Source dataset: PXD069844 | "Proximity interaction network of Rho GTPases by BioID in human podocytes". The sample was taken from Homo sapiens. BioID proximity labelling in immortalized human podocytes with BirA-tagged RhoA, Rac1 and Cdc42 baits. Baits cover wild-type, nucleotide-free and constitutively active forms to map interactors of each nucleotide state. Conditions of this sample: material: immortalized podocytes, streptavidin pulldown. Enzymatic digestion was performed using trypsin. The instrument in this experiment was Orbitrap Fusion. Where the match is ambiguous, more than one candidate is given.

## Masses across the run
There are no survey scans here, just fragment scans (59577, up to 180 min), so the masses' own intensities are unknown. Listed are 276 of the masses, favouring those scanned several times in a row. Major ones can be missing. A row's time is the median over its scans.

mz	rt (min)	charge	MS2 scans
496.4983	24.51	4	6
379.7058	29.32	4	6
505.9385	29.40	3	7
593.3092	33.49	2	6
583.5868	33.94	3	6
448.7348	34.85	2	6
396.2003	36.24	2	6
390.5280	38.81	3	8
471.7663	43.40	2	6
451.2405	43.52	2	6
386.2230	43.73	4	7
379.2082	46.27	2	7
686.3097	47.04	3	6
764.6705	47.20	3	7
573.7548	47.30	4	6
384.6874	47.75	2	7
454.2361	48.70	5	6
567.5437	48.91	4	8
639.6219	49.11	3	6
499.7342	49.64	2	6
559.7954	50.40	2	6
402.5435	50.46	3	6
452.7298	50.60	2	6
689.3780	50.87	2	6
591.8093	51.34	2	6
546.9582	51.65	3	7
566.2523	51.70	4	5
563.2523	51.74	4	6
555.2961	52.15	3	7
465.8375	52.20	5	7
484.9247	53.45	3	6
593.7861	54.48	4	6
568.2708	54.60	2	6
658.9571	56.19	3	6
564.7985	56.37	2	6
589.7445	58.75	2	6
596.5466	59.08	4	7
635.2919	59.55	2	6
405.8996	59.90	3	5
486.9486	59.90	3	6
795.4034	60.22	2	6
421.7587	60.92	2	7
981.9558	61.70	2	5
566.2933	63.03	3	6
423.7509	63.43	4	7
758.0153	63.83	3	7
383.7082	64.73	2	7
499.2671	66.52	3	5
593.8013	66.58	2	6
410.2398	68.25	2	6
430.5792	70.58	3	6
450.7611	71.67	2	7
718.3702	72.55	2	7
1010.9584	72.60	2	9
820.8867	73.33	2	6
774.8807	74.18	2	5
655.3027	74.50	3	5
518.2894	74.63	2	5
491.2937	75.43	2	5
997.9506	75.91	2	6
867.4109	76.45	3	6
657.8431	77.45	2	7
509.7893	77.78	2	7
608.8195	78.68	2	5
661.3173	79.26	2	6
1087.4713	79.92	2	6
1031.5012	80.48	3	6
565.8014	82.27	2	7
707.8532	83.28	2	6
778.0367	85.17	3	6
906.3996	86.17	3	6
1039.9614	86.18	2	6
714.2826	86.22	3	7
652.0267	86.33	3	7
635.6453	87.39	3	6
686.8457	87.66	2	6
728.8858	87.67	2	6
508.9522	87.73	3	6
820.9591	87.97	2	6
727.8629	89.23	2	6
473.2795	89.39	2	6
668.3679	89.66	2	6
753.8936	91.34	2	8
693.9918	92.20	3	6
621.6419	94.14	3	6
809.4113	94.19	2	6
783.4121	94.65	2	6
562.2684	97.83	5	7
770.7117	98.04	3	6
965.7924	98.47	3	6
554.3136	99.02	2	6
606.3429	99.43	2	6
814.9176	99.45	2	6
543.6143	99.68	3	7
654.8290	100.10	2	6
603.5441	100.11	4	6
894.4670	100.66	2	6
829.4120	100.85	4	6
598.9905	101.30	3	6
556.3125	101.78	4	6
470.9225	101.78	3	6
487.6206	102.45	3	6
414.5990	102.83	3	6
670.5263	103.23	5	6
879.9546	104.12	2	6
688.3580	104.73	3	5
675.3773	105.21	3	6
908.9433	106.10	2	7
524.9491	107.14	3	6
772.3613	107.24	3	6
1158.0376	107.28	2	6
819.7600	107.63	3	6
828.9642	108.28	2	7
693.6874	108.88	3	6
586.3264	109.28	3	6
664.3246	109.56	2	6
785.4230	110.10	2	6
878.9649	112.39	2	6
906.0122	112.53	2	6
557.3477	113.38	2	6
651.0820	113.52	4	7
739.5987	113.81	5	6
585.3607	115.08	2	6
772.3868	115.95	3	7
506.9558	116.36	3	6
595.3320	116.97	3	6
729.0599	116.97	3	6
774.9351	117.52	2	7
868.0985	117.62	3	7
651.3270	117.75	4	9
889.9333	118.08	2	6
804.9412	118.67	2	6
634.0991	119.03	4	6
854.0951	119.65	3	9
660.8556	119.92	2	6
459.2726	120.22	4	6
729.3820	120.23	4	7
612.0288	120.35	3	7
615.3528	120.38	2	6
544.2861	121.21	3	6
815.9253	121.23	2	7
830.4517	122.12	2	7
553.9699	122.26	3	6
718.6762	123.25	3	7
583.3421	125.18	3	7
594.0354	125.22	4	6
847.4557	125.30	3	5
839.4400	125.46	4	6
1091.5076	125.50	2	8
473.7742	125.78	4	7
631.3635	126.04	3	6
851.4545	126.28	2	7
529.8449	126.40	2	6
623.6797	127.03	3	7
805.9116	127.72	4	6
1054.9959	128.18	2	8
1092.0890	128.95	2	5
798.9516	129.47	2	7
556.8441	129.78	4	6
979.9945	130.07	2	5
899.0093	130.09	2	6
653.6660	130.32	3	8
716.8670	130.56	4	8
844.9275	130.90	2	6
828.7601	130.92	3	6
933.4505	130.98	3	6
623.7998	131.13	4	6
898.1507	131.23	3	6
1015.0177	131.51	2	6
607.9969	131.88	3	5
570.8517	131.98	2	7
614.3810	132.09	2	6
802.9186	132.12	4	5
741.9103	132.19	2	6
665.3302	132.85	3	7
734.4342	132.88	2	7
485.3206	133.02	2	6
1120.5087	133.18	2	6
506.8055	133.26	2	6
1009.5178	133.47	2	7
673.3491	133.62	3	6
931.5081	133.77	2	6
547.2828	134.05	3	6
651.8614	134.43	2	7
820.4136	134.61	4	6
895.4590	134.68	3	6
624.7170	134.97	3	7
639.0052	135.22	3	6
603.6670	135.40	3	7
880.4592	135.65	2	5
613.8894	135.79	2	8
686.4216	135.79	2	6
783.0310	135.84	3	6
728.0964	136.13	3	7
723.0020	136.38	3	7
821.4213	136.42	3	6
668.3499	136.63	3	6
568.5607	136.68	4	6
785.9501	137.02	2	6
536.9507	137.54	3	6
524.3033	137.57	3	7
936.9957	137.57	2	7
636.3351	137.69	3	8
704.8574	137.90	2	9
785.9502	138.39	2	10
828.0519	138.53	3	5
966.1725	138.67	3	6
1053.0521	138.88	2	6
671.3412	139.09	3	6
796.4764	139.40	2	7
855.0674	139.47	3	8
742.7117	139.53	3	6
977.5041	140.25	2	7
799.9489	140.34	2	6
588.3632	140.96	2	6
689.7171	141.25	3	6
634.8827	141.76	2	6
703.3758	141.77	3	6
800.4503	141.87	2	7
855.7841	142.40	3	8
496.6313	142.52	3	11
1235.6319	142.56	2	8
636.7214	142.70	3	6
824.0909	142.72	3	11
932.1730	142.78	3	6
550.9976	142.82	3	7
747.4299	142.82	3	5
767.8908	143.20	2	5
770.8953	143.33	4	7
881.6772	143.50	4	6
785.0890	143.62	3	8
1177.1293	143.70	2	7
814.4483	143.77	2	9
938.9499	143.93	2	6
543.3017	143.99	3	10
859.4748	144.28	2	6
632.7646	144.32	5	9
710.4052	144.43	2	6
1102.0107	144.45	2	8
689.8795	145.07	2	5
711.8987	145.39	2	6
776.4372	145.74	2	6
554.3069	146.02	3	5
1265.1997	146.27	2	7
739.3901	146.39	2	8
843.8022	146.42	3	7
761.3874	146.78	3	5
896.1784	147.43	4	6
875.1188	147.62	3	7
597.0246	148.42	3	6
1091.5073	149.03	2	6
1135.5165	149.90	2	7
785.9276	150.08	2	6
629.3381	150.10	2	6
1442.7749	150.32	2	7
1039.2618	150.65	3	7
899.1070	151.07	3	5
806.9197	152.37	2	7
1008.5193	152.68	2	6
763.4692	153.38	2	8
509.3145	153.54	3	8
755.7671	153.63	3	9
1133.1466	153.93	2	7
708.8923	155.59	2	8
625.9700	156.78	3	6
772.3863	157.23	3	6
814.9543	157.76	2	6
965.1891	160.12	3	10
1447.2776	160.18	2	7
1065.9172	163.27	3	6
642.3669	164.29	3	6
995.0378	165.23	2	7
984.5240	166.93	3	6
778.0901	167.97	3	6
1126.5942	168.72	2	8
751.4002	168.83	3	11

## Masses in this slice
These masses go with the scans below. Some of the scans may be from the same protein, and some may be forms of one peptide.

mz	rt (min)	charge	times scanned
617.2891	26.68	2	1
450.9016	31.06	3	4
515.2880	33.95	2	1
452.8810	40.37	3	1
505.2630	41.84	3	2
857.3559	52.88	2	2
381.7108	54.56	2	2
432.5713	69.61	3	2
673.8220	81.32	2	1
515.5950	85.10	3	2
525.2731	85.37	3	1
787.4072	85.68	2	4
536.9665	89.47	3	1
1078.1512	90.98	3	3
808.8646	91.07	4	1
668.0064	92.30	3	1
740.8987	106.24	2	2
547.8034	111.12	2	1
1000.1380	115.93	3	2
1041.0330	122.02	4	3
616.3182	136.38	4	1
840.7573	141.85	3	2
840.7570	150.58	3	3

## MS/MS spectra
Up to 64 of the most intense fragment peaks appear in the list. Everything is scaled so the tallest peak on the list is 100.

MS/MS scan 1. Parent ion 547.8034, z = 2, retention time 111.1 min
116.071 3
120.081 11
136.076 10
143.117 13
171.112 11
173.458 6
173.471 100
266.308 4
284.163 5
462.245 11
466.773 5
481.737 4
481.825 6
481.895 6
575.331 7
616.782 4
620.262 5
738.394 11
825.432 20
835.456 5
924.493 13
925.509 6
Matched peaks: 136.076 -> immonium Y; 143.117 -> a2; 171.112 -> b2; 462.245 -> y3; 575.331 -> y4; 738.394 -> y5; 825.432 -> y6; 924.493 -> y7
Sequences that fit:
1. GIVSYLWTR: 99%
From: Dyslexia-associated protein KIAA0319-like protein (KIAA0319L, Q8IZA0)

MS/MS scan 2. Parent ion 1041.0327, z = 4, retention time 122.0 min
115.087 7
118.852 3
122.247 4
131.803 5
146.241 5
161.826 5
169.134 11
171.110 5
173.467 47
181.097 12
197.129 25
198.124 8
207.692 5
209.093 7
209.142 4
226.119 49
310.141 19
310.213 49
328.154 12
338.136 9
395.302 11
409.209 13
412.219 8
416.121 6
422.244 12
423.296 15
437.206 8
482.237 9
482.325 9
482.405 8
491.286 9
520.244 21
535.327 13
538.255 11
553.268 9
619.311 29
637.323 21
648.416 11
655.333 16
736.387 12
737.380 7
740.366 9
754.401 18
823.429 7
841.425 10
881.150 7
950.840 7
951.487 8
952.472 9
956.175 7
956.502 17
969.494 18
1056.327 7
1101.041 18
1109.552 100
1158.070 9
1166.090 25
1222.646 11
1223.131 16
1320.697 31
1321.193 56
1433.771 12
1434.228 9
Matched peaks: 209.093 -> b2-H2O; 310.213 -> PVL internal; 328.154 -> a3; 338.136 -> b3-H2O; 412.219 -> VSQP internal; 422.244 -> PQPV internal; 423.296 -> PVLI internal; 437.206 -> b4-H2O; 491.286 -> y5; 535.327 -> PQPVL internal; 538.255 -> b5-H2O; 553.268 -> PTEPQ internal; 637.323 -> b6-H2O; 648.416 -> PQPVLI internal; 655.333 -> b6; 736.387 -> b7-H2O; 754.401 -> b7; 823.429 -> b8-H2O; 951.487 -> b9-H2O; 952.472 -> b9-NH3; 969.494 -> b9; 1101.041 -> y21-NH3^2; 1109.552 -> y21^2; 1166.090 -> y22^2; 1222.646 -> y23^2; 1320.697 -> y25^2; 1321.193 -> y25^2 isotope
Sequences that fit:
1. EPEVTVVSQPTEPQPVLIPSININSDSGENKEEIGSLSK: 60%
From: STE20-like serine/threonine-protein kinase (SLK, Q9H2G2), if the peptide is right

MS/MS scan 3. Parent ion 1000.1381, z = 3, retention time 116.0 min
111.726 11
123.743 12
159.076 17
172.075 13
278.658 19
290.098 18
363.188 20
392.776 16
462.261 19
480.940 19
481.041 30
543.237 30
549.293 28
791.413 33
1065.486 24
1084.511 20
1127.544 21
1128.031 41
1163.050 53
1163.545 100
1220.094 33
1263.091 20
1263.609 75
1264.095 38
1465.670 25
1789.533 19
Matched peaks: 159.076 -> b2; 290.098 -> SSD internal; 363.188 -> y3; 462.261 -> y4; 543.237 -> b6-H2O; 549.293 -> y5; 791.413 -> y7; 1127.544 -> y20^2; 1163.050 -> y21^2; 1163.545 -> y21^2 isotope; 1263.091 -> y23^2; 1465.670 -> y13
Sequences that fit:
1. ASSDLSIASSEEDKLSQNAC[Carboxymethyl]ILESVSEK: 90%
From: STE20-like serine/threonine-protein kinase (SLK, Q9H2G2)

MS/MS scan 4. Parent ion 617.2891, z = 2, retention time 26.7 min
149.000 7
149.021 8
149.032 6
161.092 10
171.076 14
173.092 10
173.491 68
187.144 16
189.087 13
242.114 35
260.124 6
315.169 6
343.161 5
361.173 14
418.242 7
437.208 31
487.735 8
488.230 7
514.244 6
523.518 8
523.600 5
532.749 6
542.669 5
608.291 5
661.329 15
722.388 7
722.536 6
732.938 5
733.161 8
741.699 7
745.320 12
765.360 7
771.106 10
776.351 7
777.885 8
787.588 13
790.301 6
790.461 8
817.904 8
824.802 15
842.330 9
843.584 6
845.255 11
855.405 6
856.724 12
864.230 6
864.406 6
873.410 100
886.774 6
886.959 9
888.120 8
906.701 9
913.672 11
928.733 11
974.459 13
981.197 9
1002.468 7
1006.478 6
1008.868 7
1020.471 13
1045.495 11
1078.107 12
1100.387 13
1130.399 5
Matched peaks: 161.092 -> a2; 171.076 -> b2-H2O; 173.092 -> TA internal; 189.087 -> b2; 242.114 -> b3-H2O; 260.124 -> b3; 343.161 -> b4-H2O; 361.173 -> b4; 418.242 -> y3; 437.208 -> y7^2; 487.735 -> y8^2; 514.244 -> y9-H2O^2; 608.291 -> prec-H2O^2; 661.329 -> y5; 776.351 -> y6; 855.405 -> y7-H2O; 873.410 -> y7; 974.459 -> y8; 1045.495 -> y9
Sequences that fit:
1. STATPDQDRDK: 99%
From: STE20-like serine/threonine-protein kinase (SLK, Q9H2G2)

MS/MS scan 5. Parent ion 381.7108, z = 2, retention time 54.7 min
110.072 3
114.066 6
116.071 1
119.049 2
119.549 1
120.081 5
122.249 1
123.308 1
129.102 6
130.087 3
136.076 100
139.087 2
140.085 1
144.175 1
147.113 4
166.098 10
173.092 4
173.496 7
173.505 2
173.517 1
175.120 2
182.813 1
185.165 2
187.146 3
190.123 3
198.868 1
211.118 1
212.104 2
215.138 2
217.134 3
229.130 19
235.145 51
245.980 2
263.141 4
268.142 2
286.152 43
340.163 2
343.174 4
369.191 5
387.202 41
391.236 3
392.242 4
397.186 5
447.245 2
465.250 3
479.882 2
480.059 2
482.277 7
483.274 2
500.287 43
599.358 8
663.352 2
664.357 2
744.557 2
Matched peaks: -
Sequences that fit: unassigned

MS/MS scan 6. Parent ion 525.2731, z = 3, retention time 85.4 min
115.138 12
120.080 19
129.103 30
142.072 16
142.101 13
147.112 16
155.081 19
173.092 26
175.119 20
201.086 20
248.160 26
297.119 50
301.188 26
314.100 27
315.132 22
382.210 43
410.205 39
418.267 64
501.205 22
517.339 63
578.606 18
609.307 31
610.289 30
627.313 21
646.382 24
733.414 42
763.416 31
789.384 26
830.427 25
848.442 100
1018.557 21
Matched peaks: 129.103 -> y1-H2O; 147.112 -> y1; 173.092 -> a2; 201.086 -> b2; 248.160 -> y2; 297.119 -> b3-H2O; 315.132 -> b3; 410.205 -> b4-H2O; 418.267 -> y4; 517.339 -> y5; 609.307 -> b6-H2O; 610.289 -> b6-NH3; 627.313 -> b6; 646.382 -> y6; 733.414 -> y7; 830.427 -> y8-H2O; 848.442 -> y8; 1018.557 -> y10
Sequences that fit:
1. EANIQAVDSEVGLTK: 99%
From: STE20-like serine/threonine-protein kinase (SLK, Q9H2G2)

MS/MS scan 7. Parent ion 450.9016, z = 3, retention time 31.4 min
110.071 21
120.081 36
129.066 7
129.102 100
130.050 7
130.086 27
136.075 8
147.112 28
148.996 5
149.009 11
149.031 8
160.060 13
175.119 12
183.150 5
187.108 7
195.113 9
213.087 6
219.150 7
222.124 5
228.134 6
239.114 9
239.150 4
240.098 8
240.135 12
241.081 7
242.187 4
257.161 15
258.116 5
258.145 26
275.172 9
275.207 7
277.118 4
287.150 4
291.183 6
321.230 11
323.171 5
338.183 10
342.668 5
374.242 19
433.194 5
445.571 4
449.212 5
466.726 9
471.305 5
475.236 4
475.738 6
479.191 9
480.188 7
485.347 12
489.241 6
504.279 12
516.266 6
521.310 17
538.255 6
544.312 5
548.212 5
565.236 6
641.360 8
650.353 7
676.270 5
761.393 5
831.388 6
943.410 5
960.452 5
Matched peaks: 120.081 -> immonium F; 129.102 -> y1-H2O; 130.086 -> y1-NH3; 147.112 -> y1; 257.161 -> y2-H2O; 258.145 -> y2-NH3; 275.172 -> y2; 287.150 -> b4^2; 342.668 -> b5-NH3^2; 374.242 -> y3; 504.279 -> y4-NH3; 521.310 -> y4; 650.353 -> y5; 761.393 -> y6-NH3
Sequences that fit:
1. K[Carboxymethyl]KEEQEFVQK: 60%
2. KK[Carboxymethyl]EEQEFVQK: 15%
From: a variant or close relative of STE20-like serine/threonine-protein kinase (SLK, Q9H2G2), if the peptide is right

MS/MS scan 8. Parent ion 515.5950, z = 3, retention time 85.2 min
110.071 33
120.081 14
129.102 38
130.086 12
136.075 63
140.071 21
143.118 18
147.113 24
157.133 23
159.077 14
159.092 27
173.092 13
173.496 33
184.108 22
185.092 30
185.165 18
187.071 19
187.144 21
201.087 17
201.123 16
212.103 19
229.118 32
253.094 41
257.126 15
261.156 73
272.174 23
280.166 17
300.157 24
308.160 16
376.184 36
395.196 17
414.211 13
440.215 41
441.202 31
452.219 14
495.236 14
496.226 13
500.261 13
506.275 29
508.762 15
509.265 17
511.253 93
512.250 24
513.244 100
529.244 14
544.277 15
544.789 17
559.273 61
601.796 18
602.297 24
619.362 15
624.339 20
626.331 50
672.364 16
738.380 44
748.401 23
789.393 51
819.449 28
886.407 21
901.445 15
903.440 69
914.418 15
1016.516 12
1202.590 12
Matched peaks: 110.071 -> immonium H; 129.102 -> y1-H2O; 130.086 -> y1-NH3; 136.075 -> immonium Y; 147.113 -> y1; 159.077 -> DA-CO internal; 187.071 -> DA internal; 201.123 -> LD-CO internal; 212.103 -> b2-H2O; 229.118 -> LD internal; 253.094 -> HD internal; 257.126 -> y4^2; 261.156 -> y2; 300.157 -> LDA internal; 376.184 -> y3; 395.196 -> y6^2; 440.215 -> b4-H2O; 441.202 -> b4-NH3; 452.219 -> y7^2; 495.236 -> y4-H2O; 508.762 -> y8^2; 509.265 -> y8^2 isotope; 511.253 -> b5-H2O; 513.244 -> y4; 529.244 -> YLHD internal; 544.277 -> y9^2; 601.796 -> y10^2; 602.297 -> y10^2 isotope; 624.339 -> b6-H2O; 626.331 -> y5; 738.380 -> b7-H2O; 789.393 -> y6; 886.407 -> y7-NH3; 901.445 -> b8-H2O; 903.440 -> y7; 1016.516 -> y8; 1202.590 -> y10
Sequences that fit:
1. QTLDALNYLHDNK: 99%
From: STE20-like serine/threonine-protein kinase (SLK, Q9H2G2)

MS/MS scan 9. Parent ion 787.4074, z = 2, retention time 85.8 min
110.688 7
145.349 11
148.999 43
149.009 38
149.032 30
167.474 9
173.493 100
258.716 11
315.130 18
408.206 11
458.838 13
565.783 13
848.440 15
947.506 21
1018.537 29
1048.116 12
Same neutral mass as scan 6, in a different charge state and at about the same time. The peaks in common include scan 6's b3, y8 and y10.
Matched peaks: 315.130 -> b3; 848.440 -> y8; 947.506 -> y9; 1018.537 -> y10
Sequences that fit:
1. EANIQAVDSEVGLTK: 90%
From: STE20-like serine/threonine-protein kinase (SLK, Q9H2G2)

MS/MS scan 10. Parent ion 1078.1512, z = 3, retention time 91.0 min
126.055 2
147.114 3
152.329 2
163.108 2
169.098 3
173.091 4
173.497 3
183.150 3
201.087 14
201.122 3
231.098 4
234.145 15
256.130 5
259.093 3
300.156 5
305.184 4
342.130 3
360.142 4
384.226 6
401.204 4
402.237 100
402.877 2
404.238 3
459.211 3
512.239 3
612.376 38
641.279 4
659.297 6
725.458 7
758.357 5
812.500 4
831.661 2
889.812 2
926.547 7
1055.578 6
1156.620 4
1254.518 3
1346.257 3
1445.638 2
Matched peaks: 147.114 -> y1; 169.098 -> PA internal; 173.091 -> a2; 201.087 -> b2; 231.098 -> TE internal; 234.145 -> y2; 256.130 -> PAS internal; 259.093 -> EE internal; 300.156 -> b3; 305.184 -> y3; 342.130 -> TEE-H2O internal; 360.142 -> TEE internal; 384.226 -> y4-H2O; 401.204 -> b4; 402.237 -> y4; 459.211 -> EVTE internal; 512.239 -> b5-H2O; 612.376 -> y6; 641.279 -> b6-H2O; 659.297 -> b6; 725.458 -> y7; 758.357 -> b7; 812.500 -> y8; 926.547 -> y9; 1055.578 -> y10; 1156.620 -> y11; 1254.518 -> b22^2; 1445.638 -> b13
Sequences that fit:
1. AEVTEEVEDGKEEDEEEETENSLPIPASK: 99%
From: STE20-like serine/threonine-protein kinase (SLK, Q9H2G2)

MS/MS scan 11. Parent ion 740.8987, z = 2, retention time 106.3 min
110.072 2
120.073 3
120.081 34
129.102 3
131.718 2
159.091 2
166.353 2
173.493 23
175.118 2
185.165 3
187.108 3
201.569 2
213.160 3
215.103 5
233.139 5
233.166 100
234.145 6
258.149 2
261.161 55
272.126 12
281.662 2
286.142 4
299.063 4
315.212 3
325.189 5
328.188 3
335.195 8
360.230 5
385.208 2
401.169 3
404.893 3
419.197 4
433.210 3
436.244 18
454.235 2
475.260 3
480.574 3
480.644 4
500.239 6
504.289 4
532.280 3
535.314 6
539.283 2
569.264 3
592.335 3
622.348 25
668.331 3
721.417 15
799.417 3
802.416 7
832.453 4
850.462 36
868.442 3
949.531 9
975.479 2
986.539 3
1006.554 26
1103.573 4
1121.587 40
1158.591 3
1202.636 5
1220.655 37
Matched peaks: 120.081 -> immonium F; 129.102 -> y1-H2O; 187.108 -> VS internal; 215.103 -> VD internal; 233.166 -> a2; 234.145 -> y2; 261.161 -> b2; 272.126 -> VDG internal; 286.142 -> GVE internal; 328.188 -> IVD internal; 335.195 -> y3; 360.230 -> b3; 401.169 -> DGVE internal; 436.244 -> y4; 475.260 -> b4; 504.289 -> a5; 532.280 -> b5; 535.314 -> y5; 622.348 -> y6; 721.417 -> y7; 832.453 -> y8-H2O; 850.462 -> y8; 949.531 -> y9; 1006.554 -> y10; 1103.573 -> y11-H2O; 1121.587 -> y11; 1202.636 -> y12-H2O; 1220.655 -> y12
Sequences that fit:
1. FIVDGVEVSVTTSK: 99%
From: STE20-like serine/threonine-protein kinase (SLK, Q9H2G2)

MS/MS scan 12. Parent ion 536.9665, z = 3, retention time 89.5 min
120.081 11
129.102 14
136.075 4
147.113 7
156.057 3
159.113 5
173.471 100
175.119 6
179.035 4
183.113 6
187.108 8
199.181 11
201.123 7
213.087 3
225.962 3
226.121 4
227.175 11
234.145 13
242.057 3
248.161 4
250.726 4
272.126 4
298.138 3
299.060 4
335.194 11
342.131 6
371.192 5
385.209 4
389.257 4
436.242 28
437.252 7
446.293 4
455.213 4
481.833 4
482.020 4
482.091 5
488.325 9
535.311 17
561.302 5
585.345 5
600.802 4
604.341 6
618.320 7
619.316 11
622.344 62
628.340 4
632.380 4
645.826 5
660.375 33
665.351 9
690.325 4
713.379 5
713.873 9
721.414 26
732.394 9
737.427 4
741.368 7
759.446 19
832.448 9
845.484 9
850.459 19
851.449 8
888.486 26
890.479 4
Compared with scan 11, the neutral mass is about 128.09 Da heavier. The peaks in common include scan 11's y2, y3, y4, y5, y6, y7 and y8. Shifted by that mass: that scan's b2 to 389.257 (b3 here), b3 to 488.325 (b4 here), b5 to 660.375 (b6 here).
Matched peaks: 120.081 -> immonium F; 129.102 -> y1-H2O; 147.113 -> y1; 159.113 -> VS-CO internal; 183.113 -> VT-H2O internal; 187.108 -> VS internal; 201.123 -> VT internal; 234.145 -> y2; 272.126 -> VDG internal; 335.194 -> y3; 371.192 -> VDGV internal; 385.209 -> IVDG internal; 389.257 -> b3; 436.242 -> y4; 488.325 -> b4; 535.311 -> y5; 585.345 -> b5-H2O; 622.344 -> y6; 632.380 -> a6; 660.375 -> b6; 721.414 -> y7; 732.394 -> y14-NH3^2; 759.446 -> b7; 832.448 -> y8-H2O; 850.459 -> y8; 888.486 -> b8
Sequences that fit:
1. KFIVDGVEVSVTTSK: 99%
From: STE20-like serine/threonine-protein kinase (SLK, Q9H2G2)

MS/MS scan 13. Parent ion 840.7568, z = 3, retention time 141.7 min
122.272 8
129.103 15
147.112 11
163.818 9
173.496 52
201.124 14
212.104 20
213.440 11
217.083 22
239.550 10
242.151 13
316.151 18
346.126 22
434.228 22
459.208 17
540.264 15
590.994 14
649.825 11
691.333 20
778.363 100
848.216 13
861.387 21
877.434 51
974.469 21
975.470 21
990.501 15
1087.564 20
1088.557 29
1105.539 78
Matched peaks: 129.103 -> y1-H2O; 147.112 -> y1; 201.124 -> TV internal; 217.083 -> b2; 242.151 -> LQ internal; 316.151 -> y3-NH3; 346.126 -> b3; 434.228 -> y4; 459.208 -> b4; 649.825 -> b11-H2O^2; 691.333 -> y6; 778.363 -> y7; 861.387 -> b7; 877.434 -> y8; 974.469 -> b8; 975.470 -> b8 isotope; 990.501 -> y9; 1087.564 -> b9; 1105.539 -> y10
Sequences that fit:
1. SEEIK[Carboxymethyl]DTILQTVDLVSQETGEK: 70%
From: STE20-like serine/threonine-protein kinase (SLK, Q9H2G2), if the peptide is right

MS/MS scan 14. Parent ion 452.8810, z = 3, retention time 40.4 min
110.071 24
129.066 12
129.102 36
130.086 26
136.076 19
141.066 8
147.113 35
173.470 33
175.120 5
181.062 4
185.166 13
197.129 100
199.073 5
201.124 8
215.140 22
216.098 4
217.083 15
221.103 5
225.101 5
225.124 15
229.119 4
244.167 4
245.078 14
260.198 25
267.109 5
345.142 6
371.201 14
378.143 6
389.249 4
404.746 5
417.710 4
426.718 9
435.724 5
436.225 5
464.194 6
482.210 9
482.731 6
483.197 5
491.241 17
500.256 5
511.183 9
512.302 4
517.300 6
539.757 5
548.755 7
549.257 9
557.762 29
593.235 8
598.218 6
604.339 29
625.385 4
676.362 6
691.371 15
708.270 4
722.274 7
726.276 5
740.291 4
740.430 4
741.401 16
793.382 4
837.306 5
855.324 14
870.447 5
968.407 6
Matched peaks: 110.071 -> immonium H; 129.102 -> y1-H2O; 130.086 -> y1-NH3; 147.113 -> y1; 215.140 -> a2; 225.124 -> b2-H2O; 260.198 -> y2; 345.142 -> SQE internal; 371.201 -> y6^2; 389.249 -> y3; 426.718 -> y7-H2O^2; 435.724 -> y7^2; 436.225 -> y7^2 isotope; 491.241 -> y8-H2O^2; 500.256 -> y8^2; 511.183 -> DEEH internal; 517.300 -> y4; 548.755 -> y9-H2O^2; 549.257 -> y9-NH3^2; 557.762 -> y9^2; 604.339 -> y5; 741.401 -> y6; 870.447 -> y7; 968.407 -> b8
Sequences that fit:
1. ELDEEHSQELK: 99%
From: STE20-like serine/threonine-protein kinase (SLK, Q9H2G2)

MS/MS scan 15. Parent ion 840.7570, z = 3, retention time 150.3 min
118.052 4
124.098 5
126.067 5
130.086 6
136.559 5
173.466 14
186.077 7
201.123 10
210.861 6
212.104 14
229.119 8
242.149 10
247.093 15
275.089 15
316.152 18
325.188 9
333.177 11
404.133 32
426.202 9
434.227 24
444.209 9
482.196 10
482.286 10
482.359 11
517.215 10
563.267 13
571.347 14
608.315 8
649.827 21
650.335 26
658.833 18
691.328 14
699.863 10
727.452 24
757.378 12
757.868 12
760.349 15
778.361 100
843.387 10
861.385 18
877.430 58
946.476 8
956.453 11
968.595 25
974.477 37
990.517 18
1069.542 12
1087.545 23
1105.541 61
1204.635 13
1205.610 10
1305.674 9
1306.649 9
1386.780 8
Matched peaks: -
Sequences that fit: no peptide assigned

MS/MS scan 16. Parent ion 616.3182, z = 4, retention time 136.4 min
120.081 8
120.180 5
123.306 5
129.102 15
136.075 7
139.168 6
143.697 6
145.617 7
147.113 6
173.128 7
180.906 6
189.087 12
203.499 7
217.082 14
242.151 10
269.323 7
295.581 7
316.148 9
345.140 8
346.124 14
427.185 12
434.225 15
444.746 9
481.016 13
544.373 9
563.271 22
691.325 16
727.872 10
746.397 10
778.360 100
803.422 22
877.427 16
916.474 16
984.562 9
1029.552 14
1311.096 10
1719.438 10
Matched peaks: 129.102 -> y1-H2O; 147.113 -> y1; 189.087 -> a2; 217.082 -> b2; 242.151 -> LQ internal; 316.148 -> y3-NH3; 345.140 -> SQE internal; 346.124 -> b3; 434.225 -> y4; 563.271 -> y5; 691.325 -> y6; 727.872 -> b13-H2O^2; 778.360 -> y7; 877.427 -> y8; 916.474 -> b8; 1029.552 -> b9
Sequences that fit:
1. SEEIKDTILQTVDLVSQETGEK: 90%
From: STE20-like serine/threonine-protein kinase (SLK, Q9H2G2)

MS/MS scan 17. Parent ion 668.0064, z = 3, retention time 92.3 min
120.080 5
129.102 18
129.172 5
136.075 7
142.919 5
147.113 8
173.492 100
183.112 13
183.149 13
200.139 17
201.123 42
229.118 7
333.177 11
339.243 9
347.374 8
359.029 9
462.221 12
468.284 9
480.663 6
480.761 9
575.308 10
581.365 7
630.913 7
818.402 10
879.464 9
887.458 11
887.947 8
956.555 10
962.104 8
Matched peaks: 129.102 -> y1-H2O; 147.113 -> y1; 201.123 -> a2; 229.118 -> b2; 333.177 -> y3; 462.221 -> y4; 468.284 -> PIKE internal; 575.308 -> y5; 581.365 -> PIKEI internal; 818.402 -> y7; 887.458 -> y15^2
Sequences that fit:
1. EVPIKEIVEM[Oxidation]NEIEEGK: 90%
From: STE20-like serine/threonine-protein kinase (SLK, Q9H2G2)

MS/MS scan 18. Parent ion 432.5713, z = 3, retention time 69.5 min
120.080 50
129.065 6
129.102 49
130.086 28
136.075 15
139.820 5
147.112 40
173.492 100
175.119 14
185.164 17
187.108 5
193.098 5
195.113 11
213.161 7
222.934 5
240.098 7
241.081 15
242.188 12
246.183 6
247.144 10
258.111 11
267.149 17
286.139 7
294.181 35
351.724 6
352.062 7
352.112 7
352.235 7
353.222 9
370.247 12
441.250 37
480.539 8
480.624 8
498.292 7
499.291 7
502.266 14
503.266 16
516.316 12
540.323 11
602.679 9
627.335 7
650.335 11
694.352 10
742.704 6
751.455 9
Matched peaks: 120.080 -> immonium F; 129.102 -> y1-H2O; 130.086 -> y1-NH3; 147.112 -> y1; 242.188 -> b2; 294.181 -> y2; 352.235 -> b3-H2O; 353.222 -> b3-NH3; 370.247 -> b3; 441.250 -> y3; 499.291 -> b4; 540.323 -> y4; 627.335 -> b5
Sequences that fit:
1. KLQEQEVFFK: 99%
From: STE20-like serine/threonine-protein kinase (SLK, Q9H2G2)

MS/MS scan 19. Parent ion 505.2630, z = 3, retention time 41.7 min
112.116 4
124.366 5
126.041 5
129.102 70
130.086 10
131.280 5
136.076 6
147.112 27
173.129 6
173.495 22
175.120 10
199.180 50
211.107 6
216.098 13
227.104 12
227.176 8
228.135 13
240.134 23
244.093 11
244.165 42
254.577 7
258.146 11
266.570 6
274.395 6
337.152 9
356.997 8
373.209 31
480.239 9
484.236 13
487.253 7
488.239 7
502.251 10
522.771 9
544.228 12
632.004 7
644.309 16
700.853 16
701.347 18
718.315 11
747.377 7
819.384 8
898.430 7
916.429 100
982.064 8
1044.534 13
Matched peaks: 129.102 -> y1-H2O; 130.086 -> y1-NH3; 147.112 -> y1; 199.180 -> a2; 216.098 -> NE-CO internal; 227.104 -> EP internal; 227.176 -> b2; 228.135 -> LN internal; 244.093 -> NE internal; 258.146 -> y2-H2O; 373.209 -> y3; 484.236 -> y4-H2O; 502.251 -> y4; 522.771 -> y9^2; 544.228 -> PTTDE internal; 644.309 -> y11^2; 700.853 -> y12^2; 819.384 -> y7; 898.430 -> y8-H2O; 916.429 -> y8; 1044.534 -> y9
Sequences that fit:
1. ILNEKPTTDEPEK: 99%
From: STE20-like serine/threonine-protein kinase (SLK, Q9H2G2)

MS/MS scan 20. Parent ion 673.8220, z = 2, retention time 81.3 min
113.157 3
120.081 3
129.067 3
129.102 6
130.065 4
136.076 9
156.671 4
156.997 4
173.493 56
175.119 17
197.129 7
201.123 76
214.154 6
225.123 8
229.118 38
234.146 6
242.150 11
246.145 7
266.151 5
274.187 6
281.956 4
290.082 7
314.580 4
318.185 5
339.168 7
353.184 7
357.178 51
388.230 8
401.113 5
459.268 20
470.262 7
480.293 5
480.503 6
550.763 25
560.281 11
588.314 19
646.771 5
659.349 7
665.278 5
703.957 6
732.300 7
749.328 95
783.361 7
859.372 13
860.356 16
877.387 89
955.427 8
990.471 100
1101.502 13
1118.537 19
Matched peaks: 175.119 -> y1; 201.123 -> a2; 214.154 -> LQ-CO internal; 229.118 -> b2; 242.150 -> LQ internal; 274.187 -> y2; 290.082 -> QC[Carboxymethyl] internal; 339.168 -> b3-H2O; 357.178 -> b3; 388.230 -> y3; 459.268 -> y4; 470.262 -> b4; 550.763 -> y9-H2O^2; 588.314 -> y5; 732.300 -> y6-NH3; 749.328 -> y6; 859.372 -> y7-H2O; 860.356 -> y7-NH3; 877.387 -> y7; 990.471 -> y8; 1101.502 -> y9-NH3; 1118.537 -> y9
Sequences that fit:
1. DLQLQC[Carboxymethyl]EANVR: 99%
From: STE20-like serine/threonine-protein kinase (SLK, Q9H2G2)

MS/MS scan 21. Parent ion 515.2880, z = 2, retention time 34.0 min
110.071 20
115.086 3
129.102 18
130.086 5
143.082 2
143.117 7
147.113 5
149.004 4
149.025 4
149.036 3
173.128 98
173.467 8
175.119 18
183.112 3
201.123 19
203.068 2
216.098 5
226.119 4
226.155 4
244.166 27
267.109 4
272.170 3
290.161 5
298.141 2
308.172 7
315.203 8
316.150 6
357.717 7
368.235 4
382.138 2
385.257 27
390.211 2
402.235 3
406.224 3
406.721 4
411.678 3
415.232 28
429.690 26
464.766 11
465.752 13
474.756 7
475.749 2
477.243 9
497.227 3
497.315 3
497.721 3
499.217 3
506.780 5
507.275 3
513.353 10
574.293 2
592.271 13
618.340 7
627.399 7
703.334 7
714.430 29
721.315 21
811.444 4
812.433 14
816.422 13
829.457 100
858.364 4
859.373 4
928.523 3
Matched peaks: 173.128 -> a2; 175.119 -> y1; 183.112 -> b2-H2O; 201.123 -> b2; 203.068 -> DS internal; 226.155 -> KP internal; 298.141 -> b3-H2O; 316.150 -> b3; 357.717 -> y6^2; 368.235 -> y3-NH3; 385.257 -> y3; 406.224 -> y7-H2O^2; 406.721 -> y7-NH3^2; 415.232 -> y7^2; 464.766 -> y8^2; 499.217 -> b5-H2O; 506.780 -> prec-NH3^2; 513.353 -> y4; 627.399 -> y5; 714.430 -> y6; 811.444 -> y7-H2O; 812.433 -> y7-NH3; 829.457 -> y7; 928.523 -> y8
Sequences that fit:
1. TVDSNKPIR: 99%
From: STE20-like serine/threonine-protein kinase (SLK, Q9H2G2)

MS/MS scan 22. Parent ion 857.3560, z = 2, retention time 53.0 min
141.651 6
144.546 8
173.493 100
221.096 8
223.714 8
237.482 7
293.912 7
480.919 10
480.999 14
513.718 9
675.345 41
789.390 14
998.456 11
Matched peaks: 221.096 -> a2; 675.345 -> y6; 789.390 -> y7
Sequences that fit:
1. M[Oxidation]TGESEC[Carboxymethyl]LNPSTQSR: 60%
From: STE20-like serine/threonine-protein kinase (SLK, Q9H2G2), if the peptide is right

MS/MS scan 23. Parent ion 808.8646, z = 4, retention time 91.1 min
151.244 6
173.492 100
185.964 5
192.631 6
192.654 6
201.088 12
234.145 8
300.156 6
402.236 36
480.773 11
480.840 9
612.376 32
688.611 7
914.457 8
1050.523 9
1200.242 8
The same neutral mass as scan 10, in a different charge state and at about the same time. The peaks in common include that scan's b2, b3, y2, y4 and y6.
Matched peaks: 201.088 -> b2; 234.145 -> y2; 300.156 -> b3; 402.236 -> y4; 612.376 -> y6
Sequences that fit:
1. AEVTEEVEDGKEEDEEEETENSLPIPASK: 60%
From: STE20-like serine/threonine-protein kinase (SLK, Q9H2G2), if the peptide is right

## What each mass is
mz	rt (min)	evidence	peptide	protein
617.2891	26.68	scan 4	STATPDQDRDK	SLK
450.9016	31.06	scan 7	K[Carboxymethyl]KEEQEFVQK (uncertain)	a variant or close relative of SLK, if the peptide is right
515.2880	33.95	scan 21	TVDSNKPIR	SLK
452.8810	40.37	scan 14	ELDEEHSQELK	SLK
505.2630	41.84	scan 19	ILNEKPTTDEPEK	SLK
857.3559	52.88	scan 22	M[Oxidation]TGESEC[Carboxymethyl]LNPSTQSR (uncertain)	SLK, if the peptide is right
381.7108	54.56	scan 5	not assigned	-
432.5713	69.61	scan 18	KLQEQEVFFK	SLK
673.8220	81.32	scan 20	DLQLQC[Carboxymethyl]EANVR	SLK
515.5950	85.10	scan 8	QTLDALNYLHDNK	SLK
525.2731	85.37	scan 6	EANIQAVDSEVGLTK	SLK
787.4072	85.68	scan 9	EANIQAVDSEVGLTK	SLK
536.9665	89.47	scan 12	KFIVDGVEVSVTTSK	SLK
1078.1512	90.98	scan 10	AEVTEEVEDGKEEDEEEETENSLPIPASK	SLK
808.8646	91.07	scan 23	AEVTEEVEDGKEEDEEEETENSLPIPASK (uncertain)	SLK, if the peptide is right
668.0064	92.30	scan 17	EVPIKEIVEM[Oxidation]NEIEEGK	SLK
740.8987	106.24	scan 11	FIVDGVEVSVTTSK	SLK
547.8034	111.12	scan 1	GIVSYLWTR	KIAA0319L
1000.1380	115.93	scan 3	ASSDLSIASSEEDKLSQNAC[Carboxymethyl]ILESVSEK	SLK
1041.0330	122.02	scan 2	EPEVTVVSQPTEPQPVLIPSININSDSGENKEEIGSLSK (uncertain)	SLK, if the peptide is right
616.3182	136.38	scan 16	SEEIKDTILQTVDLVSQETGEK	SLK
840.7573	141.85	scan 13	SEEIK[Carboxymethyl]DTILQTVDLVSQETGEK (uncertain)	SLK, if the peptide is right
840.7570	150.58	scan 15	not assigned	-

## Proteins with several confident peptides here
- Scans 3, 4, 6, 8, 9, 10, 11, 12, 14, 16, 17, 18, 19, 20 and 21: 14 peptides of STE20-like serine/threonine-protein kinase (SLK, Q9H2G2). These scans cover residues 138-150, 293-301, 309-337, 339-366, 380-392, 488-524, 599-615, 797-811, 1094-1104, 1133-1143, 1166-1176 and 1196-1205 of its 1235 residues. Scans 2, 7, 13, 22 and 23 may belong here too.